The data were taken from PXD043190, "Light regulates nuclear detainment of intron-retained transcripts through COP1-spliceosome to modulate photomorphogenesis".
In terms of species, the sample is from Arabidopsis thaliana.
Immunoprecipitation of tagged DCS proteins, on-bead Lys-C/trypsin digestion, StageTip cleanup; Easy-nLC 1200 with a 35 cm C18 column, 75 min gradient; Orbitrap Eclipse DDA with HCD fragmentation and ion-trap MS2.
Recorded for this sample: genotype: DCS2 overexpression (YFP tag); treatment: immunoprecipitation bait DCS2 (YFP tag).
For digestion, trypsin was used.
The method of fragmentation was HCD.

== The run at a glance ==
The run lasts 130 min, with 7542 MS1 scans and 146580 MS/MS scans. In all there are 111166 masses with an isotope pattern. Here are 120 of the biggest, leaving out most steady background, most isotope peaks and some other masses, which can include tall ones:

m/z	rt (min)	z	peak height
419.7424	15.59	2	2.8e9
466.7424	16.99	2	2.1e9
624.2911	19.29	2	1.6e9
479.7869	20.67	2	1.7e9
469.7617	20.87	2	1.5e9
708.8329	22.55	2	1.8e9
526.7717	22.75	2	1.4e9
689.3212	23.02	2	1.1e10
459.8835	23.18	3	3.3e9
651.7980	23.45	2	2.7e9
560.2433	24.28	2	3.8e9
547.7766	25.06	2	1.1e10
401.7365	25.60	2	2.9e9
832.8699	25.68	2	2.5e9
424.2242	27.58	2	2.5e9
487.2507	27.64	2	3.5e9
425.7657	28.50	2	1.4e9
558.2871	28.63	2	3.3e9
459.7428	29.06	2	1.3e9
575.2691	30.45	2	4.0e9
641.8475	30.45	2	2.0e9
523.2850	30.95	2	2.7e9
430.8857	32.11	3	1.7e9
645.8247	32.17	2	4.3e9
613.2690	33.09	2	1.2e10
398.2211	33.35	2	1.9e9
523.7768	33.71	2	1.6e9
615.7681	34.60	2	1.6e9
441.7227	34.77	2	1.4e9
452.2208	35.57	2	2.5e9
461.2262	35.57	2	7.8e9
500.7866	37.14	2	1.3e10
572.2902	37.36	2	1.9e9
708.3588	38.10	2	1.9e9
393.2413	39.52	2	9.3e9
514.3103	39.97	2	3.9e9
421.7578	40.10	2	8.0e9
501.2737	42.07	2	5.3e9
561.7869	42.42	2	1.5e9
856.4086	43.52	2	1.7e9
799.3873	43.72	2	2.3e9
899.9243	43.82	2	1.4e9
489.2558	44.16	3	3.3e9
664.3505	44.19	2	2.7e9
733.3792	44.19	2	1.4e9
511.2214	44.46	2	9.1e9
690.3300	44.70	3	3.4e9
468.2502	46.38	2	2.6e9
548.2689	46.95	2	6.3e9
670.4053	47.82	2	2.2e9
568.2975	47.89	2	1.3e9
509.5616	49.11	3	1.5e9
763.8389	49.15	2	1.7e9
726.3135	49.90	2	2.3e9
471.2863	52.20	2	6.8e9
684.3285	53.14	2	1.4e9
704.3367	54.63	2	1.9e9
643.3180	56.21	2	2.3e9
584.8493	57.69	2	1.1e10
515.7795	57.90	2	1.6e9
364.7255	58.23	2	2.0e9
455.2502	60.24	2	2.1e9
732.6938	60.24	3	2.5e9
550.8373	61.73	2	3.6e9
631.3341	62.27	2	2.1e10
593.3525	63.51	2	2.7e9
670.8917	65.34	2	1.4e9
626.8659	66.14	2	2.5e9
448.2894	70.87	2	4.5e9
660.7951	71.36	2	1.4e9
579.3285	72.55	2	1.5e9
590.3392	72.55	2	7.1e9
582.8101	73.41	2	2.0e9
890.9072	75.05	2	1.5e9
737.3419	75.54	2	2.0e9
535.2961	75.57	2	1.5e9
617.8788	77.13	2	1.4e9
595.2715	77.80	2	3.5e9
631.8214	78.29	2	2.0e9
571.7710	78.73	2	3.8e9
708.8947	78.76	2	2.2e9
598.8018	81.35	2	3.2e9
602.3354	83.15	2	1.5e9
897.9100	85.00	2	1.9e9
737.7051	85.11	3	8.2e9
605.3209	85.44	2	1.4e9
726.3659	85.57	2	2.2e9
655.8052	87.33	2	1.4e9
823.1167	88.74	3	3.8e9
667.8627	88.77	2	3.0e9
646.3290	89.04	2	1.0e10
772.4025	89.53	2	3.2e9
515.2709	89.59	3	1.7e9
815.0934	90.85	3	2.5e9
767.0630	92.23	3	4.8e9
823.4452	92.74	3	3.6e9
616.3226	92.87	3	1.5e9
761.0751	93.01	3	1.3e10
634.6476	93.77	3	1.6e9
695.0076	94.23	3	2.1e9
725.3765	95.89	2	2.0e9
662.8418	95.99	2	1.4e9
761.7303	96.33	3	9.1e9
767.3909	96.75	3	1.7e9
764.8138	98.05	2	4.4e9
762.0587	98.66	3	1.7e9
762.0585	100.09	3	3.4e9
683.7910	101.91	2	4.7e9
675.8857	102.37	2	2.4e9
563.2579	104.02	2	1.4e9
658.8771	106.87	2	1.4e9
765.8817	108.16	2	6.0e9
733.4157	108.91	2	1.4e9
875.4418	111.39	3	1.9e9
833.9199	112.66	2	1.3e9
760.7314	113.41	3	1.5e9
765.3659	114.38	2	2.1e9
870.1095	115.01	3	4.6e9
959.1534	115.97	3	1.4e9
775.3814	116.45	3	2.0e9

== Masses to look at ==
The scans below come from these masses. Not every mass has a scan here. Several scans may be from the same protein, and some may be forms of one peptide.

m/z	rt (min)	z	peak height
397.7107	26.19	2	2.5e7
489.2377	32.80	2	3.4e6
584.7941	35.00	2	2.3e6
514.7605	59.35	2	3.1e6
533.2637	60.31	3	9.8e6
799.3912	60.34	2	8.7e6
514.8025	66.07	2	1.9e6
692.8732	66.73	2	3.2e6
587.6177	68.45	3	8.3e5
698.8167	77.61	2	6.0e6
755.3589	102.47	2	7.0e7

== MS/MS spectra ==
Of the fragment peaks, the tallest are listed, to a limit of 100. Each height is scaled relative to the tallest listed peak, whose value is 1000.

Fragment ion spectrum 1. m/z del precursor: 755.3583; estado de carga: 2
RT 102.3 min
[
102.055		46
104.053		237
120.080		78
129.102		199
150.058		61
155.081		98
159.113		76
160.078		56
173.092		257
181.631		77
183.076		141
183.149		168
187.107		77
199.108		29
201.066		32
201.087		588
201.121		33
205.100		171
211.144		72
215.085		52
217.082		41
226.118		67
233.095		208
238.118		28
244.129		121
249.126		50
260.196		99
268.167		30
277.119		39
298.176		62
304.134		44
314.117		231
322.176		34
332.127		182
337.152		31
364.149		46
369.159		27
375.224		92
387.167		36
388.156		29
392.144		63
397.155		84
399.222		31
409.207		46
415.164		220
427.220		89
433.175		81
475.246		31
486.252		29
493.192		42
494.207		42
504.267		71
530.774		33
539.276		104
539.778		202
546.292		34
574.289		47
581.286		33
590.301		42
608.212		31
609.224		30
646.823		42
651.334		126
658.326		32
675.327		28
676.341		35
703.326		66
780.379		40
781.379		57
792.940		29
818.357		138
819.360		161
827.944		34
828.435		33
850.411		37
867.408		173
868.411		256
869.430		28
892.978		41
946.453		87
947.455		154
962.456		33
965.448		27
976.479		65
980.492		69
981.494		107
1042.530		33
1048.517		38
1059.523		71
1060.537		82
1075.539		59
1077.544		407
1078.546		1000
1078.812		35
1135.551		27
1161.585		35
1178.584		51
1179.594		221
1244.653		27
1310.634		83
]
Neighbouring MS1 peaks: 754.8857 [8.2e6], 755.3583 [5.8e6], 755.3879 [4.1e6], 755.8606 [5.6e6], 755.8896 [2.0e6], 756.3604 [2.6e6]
Peak assignments:
260.196 y2 +KL
375.224 y3 +D
504.267 y4 +E
651.334 y5 +F
780.379 y6 +E
867.408 y7 +S
980.492 y8 +L
1077.544 y9 +P
539.276 y9^2
1178.584 y10 +T
201.087 b2 +EA
332.127 b3 +M
433.175 b4 +T
486.252 y4-H2O
581.286 y10-NH3^2
183.076 b2-H2O
314.117 b3-H2O
415.164 b4-H2O
102.055 a1
173.092 a2
304.134 a3
298.176 internal PLS
364.149 internal SEF
392.144 internal FED
399.222 internal TPLS
427.220 internal PLSE
493.192 internal SEFE
574.289 internal PLSEF
703.326 internal PLSEFE
104.053 imm M
120.080 imm F
Proposed peptide: EAMTPLSEFEDKL
Certainty: 99%

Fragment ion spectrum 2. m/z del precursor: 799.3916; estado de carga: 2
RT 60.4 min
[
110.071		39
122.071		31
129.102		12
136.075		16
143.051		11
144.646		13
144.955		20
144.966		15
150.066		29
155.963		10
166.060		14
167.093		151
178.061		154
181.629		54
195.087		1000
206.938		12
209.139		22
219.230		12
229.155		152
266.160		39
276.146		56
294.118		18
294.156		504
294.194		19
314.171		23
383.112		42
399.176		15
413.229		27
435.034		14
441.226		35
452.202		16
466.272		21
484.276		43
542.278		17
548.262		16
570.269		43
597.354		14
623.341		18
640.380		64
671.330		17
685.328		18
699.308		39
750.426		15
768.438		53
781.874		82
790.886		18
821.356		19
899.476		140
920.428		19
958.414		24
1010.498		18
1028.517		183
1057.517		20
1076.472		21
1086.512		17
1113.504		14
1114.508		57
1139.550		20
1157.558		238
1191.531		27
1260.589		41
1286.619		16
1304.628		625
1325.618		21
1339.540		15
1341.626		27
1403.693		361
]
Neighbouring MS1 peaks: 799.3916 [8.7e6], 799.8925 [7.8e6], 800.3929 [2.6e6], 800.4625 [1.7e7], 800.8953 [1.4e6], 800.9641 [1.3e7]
Peak assignments:
229.155 y2 +PL
484.276 y5 +PGT
640.380 y6 +R
768.438 y7 +Q
899.476 y8 +M
1028.517 y9 +E
1157.558 y10 +E
1304.628 y11 +F
1403.693 y12 +V
195.087 b2 +GH
294.156 b3 +V
441.226 b4 +F
570.269 b5 +E
699.308 b6 +E
958.414 b8 +MQ
1114.508 b9 +R
750.426 y7-H2O
1010.498 y9-H2O
1139.550 y10-H2O
1286.619 y11-H2O
276.146 b3-H2O
167.093 a2
266.160 a3
413.229 a4
1086.512 a9
790.886 parent-NH3^2
110.071 imm H
Proposed peptide: GHVFEEMQRPGTPL
Certainty: 99%

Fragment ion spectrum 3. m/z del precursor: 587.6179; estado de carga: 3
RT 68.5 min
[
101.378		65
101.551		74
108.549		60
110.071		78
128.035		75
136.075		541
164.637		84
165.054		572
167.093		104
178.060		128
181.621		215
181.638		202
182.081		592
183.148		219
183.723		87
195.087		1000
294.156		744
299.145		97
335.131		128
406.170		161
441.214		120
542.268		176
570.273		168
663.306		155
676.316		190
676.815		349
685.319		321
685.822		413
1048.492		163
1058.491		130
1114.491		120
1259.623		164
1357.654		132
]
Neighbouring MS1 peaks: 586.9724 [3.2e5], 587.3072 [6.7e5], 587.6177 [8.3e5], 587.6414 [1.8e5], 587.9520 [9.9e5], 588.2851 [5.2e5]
Peak assignments:
182.081 y1 +Y
195.087 b2 +GH
294.156 b3 +V
685.319 b12^2
676.316 b12-H2O^2
167.093 a2
110.071 imm H
136.075 imm Y
685.822 b12^2 M+1
Proposed peptide: GHVFEEMQRPGTPLY
Certainty: 90%

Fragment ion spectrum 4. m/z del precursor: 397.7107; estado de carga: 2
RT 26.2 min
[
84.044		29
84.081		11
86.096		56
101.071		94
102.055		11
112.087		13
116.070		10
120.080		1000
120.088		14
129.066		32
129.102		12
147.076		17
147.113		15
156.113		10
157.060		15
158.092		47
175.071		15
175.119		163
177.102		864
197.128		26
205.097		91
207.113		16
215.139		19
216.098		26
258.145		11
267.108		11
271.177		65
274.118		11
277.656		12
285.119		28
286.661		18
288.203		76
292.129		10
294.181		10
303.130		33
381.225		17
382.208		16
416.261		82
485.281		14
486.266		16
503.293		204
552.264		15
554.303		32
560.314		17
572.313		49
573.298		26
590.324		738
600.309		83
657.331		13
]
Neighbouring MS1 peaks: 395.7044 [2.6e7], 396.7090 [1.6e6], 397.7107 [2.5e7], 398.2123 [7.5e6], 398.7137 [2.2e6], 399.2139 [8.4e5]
Peak assignments:
175.119 y1 +R
288.203 y2 +L
416.261 y3 +Q
503.293 y4 +S
590.324 y5 +S
205.097 b2 +GF
292.129 b3 +S
158.092 y1-NH3
271.177 y2-NH3
485.281 y4-H2O
486.266 y4-NH3
572.313 y5-H2O
573.298 y5-NH3
286.661 y5-H2O^2
274.118 b3-H2O
177.102 a2
147.076 internal SS-CO
157.060 internal SS-H2O
175.071 internal SS
216.098 internal SQ
285.119 internal SSQ-H2O
303.130 internal SSQ
84.044 imm Q-NH3
86.096 imm L/I
101.071 imm Q
112.087 imm R-NH3
120.080 imm F
Proposed peptide: GFSSQLR
Certainty: 99%

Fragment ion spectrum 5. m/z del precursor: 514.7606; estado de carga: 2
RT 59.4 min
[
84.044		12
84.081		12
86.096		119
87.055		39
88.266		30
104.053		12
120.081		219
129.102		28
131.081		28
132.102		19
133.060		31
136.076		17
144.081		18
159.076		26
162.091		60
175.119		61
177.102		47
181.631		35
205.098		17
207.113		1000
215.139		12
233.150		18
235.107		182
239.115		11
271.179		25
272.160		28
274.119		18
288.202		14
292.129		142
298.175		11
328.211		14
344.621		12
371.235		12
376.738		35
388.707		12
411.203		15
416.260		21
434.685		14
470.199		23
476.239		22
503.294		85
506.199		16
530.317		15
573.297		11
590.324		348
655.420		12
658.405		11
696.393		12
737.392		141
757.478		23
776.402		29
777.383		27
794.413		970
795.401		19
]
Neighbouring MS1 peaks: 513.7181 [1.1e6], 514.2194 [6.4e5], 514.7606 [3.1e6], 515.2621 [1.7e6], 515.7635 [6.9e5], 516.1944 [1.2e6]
Compared with scan 4, this peptide measures about 234.10 Da heavier. The peaks in common include that scan's y1, y2, y3, y4 and y5.
Peak assignments:
175.119 y1 +R
288.202 y2 +L
416.260 y3 +Q
503.294 y4 +S
590.324 y5 +S
737.392 y6 +F
794.413 y7 +G
235.107 b2 +SF
292.129 b3 +G
271.179 y2-NH3
573.297 y5-NH3
776.402 y7-H2O
777.383 y7-NH3
388.707 y7-H2O^2
274.119 b3-H2O
207.113 a2
177.102 internal FG-CO
205.098 internal FG
84.044 imm Q-NH3
86.096 imm L/I
120.081 imm F
Proposed peptide: SFGFSSQLR
Certainty: 99%

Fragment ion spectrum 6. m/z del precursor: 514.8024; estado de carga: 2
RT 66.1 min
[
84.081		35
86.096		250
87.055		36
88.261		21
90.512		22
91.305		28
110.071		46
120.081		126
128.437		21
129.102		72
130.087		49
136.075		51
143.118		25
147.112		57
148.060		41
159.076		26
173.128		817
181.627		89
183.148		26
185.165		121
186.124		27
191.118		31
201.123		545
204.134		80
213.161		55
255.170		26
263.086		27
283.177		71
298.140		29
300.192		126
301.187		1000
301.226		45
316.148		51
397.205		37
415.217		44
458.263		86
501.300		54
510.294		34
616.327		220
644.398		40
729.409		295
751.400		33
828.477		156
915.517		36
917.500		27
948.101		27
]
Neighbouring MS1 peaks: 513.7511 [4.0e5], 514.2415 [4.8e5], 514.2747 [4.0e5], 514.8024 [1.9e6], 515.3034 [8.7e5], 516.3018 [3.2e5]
Peak assignments:
147.112 y1 +K
204.134 y2 +G
301.187 y3 +P
501.300 y5 +SI
616.327 y6 +D
729.409 y7 +L
828.477 y8 +V
201.123 b2 +SL
300.192 b3 +V
129.102 y1-H2O
130.087 y1-NH3
186.124 y2-H2O
283.177 y3-H2O
510.294 b5-H2O
173.128 a2
185.165 internal LV-CO
213.161 internal LV
298.140 internal LDS-H2O
316.148 internal LDS
415.217 internal VLDS
84.081 imm K-NH3
86.096 imm L/I
Proposed peptide: SLVLDSIPGK
Certainty: 99%

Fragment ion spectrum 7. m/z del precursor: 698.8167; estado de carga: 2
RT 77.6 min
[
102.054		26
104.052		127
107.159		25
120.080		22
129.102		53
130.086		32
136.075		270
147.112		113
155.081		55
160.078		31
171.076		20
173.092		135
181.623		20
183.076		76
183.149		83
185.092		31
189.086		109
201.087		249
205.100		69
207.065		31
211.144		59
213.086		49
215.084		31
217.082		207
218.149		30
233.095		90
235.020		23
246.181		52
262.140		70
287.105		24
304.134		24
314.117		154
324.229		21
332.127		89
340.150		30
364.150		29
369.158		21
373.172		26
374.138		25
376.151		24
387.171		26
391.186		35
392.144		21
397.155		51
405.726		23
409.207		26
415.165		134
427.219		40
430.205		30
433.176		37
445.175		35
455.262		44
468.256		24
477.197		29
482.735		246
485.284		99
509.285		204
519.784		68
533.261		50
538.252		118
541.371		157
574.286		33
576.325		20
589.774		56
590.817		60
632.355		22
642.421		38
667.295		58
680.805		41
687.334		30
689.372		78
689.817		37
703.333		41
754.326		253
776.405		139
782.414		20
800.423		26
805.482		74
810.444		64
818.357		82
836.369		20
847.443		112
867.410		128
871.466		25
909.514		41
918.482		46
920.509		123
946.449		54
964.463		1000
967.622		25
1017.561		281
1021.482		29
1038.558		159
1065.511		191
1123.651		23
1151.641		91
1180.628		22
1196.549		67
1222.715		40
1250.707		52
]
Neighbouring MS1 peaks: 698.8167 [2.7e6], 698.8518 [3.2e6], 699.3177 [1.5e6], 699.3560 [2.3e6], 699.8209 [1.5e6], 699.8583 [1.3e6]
Against scan 1, the neutral mass is about 113.08 Da lighter. Shared peaks include scan 1's b2, b3 and b4. Shifted by that mass: scan 1's y2 to 147.112 (y1 here), y3 to 262.140 (y2 here), y4 to 391.186 (y3 here), y5 to 538.252 (y4 here), y6 to 667.295 (y5 here).
Peak assignments:
147.112 y1 +K
262.140 y2 +D
391.186 y3 +E
538.252 y4 +F
667.295 y5 +E
754.326 y6 +S
867.410 y7 +L
964.463 y8 +P
482.735 y8^2
1065.511 y9 +T
533.261 y9^2
1196.549 y10 +M
201.087 b2 +EA
332.127 b3 +M
433.176 b4 +T
129.102 y1-H2O
130.086 y1-NH3
373.172 y3-H2O
369.158 y6-NH3^2
946.449 y8-H2O
589.774 y10-H2O^2
183.076 b2-H2O
314.117 b3-H2O
415.165 b4-H2O
102.054 a1
173.092 a2
304.134 a3
689.817 parent-H2O^2
183.149 internal PL-CO
205.100 internal MT-CO
211.144 internal PL
215.084 internal MT-H2O
233.095 internal MT
364.150 internal SEF
374.138 internal FED-H2O
392.144 internal FED
427.219 internal PLSE
574.286 internal PLSEF
703.333 internal PLSEFE
104.052 imm M
120.080 imm F
Proposed peptide: EAMTPLSEFEDK
Certainty: 99%
Another precursor seems to contribute: SEYPDYTPLLAK, charge 2, m/z 698.85; its peaks: b2 217.082, y2 218.149, b4 477.197, y5 541.371, y6 642.421, y7 805.482, y8 920.509, y9 1017.561, y10 1180.628

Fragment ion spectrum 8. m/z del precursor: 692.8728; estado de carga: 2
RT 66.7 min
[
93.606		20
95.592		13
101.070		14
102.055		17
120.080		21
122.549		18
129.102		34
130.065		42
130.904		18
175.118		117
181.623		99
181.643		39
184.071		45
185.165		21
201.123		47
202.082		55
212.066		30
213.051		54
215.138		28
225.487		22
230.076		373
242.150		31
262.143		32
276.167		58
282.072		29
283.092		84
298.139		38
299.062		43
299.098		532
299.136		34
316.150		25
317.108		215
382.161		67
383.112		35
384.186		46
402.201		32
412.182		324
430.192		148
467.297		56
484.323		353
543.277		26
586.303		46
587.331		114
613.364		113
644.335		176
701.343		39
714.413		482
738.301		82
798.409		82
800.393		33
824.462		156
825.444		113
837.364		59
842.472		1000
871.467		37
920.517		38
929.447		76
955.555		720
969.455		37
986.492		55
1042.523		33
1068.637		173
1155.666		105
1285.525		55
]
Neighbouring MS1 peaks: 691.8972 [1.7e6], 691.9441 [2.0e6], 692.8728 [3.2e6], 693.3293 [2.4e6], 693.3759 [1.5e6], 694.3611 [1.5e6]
Peak assignments:
175.118 y1 +R
484.323 y4 +PIV
613.364 y5 +E
714.413 y6 +T
842.472 y7 +Q
955.555 y8 +I
1068.637 y9 +L
1155.666 y10 +S
230.076 b2 +ND
317.108 b3 +S
430.192 b4 +L
543.277 b5 +I
467.297 y4-NH3
824.462 y7-H2O
825.444 y7-NH3
212.066 b2-H2O
213.051 b2-NH3
299.098 b3-H2O
412.182 b4-H2O
202.082 a2
402.201 a4
201.123 internal SL
242.150 internal IQ
298.139 internal DSL-H2O
316.150 internal DSL
101.070 imm Q
102.055 imm E
Proposed peptide: NDSLIQTEPIVR
Certainty: 99%

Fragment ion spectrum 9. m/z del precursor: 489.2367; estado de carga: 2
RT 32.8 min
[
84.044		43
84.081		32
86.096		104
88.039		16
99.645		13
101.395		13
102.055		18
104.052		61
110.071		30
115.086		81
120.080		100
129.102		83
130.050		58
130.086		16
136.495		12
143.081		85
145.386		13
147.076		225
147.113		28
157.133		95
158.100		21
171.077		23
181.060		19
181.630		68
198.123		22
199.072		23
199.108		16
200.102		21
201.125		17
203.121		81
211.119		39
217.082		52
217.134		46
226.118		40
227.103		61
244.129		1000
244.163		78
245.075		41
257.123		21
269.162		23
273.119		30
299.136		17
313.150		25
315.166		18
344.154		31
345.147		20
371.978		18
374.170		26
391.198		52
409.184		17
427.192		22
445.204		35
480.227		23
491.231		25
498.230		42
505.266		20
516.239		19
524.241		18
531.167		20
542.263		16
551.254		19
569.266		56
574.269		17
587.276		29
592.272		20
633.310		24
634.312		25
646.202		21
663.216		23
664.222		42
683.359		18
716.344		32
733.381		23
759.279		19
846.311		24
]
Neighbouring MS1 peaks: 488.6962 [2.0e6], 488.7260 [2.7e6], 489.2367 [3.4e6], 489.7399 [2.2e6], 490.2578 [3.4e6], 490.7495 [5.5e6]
Peak assignments:
147.076 y1 +Q
391.198 y3 +FP
143.081 b2 +AA
244.129 b3 +T
516.239 b6 +SGQ
587.276 b7 +A
130.050 y1-NH3
227.103 y2-NH3
374.170 y3-NH3
445.204 y4-NH3
226.118 b3-H2O
313.150 b4-H2O
498.230 b6-H2O
569.266 b7-H2O
115.086 a2
480.227 parent-H2O^2
200.102 internal QA
257.123 internal GQA
273.119 internal SGQ
344.154 internal SGQA
84.044 imm Q-NH3
120.080 imm F
Proposed peptide: AATSGQAFPQ
Certainty: 98%

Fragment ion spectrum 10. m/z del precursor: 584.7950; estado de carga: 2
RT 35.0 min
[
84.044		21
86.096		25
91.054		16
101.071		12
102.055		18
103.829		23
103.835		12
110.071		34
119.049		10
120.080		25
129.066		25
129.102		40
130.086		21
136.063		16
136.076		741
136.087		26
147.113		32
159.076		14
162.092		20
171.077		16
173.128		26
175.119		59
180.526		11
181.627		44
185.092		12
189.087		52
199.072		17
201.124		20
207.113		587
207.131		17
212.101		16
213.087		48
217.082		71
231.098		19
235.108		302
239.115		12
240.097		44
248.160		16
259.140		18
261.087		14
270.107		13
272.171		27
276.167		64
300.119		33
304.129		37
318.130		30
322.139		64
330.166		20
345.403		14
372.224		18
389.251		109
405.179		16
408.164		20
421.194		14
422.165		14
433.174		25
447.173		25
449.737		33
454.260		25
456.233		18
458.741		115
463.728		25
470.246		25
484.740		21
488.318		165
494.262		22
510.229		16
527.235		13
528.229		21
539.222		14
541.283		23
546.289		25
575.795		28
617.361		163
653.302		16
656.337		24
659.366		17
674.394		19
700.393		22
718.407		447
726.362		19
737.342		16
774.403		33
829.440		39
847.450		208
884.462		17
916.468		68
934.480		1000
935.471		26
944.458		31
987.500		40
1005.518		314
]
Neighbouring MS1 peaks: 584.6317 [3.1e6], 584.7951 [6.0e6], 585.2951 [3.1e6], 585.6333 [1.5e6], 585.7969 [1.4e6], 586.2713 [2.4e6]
Peak assignments:
175.119 y1 +R
276.167 y2 +T
389.251 y3 +I
488.318 y4 +V
617.361 y5 +E
718.407 y6 +T
847.450 y7 +E
934.480 y8 +S
1005.518 y9 +A
235.108 b2 +YA
322.139 b3 +S
259.140 y2-NH3
372.224 y3-NH3
700.393 y6-H2O
829.440 y7-H2O
916.468 y8-H2O
458.741 y8-H2O^2
987.500 y9-H2O
494.262 y9-H2O^2
304.129 b3-H2O
433.174 b4-H2O
207.113 a2
575.795 parent-H2O^2
159.076 internal AS
189.087 internal SE-CO
199.072 internal SE-H2O
213.087 internal ET-H2O
217.082 internal SE
231.098 internal ET
300.119 internal SET-H2O
318.130 internal SET
330.166 internal TEV
447.173 internal SETE
84.044 imm E-H2O
86.096 imm L/I
102.055 imm E
136.076 imm Y
Proposed peptide: YASETEVITR
Certainty: 99%

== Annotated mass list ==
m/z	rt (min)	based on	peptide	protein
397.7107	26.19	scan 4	GFSSQLR	LOS1
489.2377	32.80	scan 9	AATSGQAFPQ	LOS1
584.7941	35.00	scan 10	YASETEVITR	TPS27
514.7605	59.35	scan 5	SFGFSSQLR	LOS1
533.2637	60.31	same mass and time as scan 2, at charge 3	GHVFEEMQRPGTPL	LOS1
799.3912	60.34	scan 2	GHVFEEMQRPGTPL	LOS1
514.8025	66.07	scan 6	SLVLDSIPGK	MIP2
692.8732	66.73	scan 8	NDSLIQTEPIVR	MIP2
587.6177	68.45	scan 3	GHVFEEMQRPGTPLY	LOS1
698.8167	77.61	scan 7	EAMTPLSEFEDK	LOS1
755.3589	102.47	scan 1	EAMTPLSEFEDKL	LOS1

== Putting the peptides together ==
- Scans 1, 2, 3, 4, 5, 7 and 9: 7 peptides of Elongation factor 2 (LOS1, Q9ASR1). These scans cover residues 753-767, 778-796 and 831-843 of its 843 residues.
- Scans 6 and 8: 2 peptides of MAG2-interacting protein 2 (MIP2, Q9FIN7). These scans cover residues 663-674 and 1291-1300 of its 2376 residues.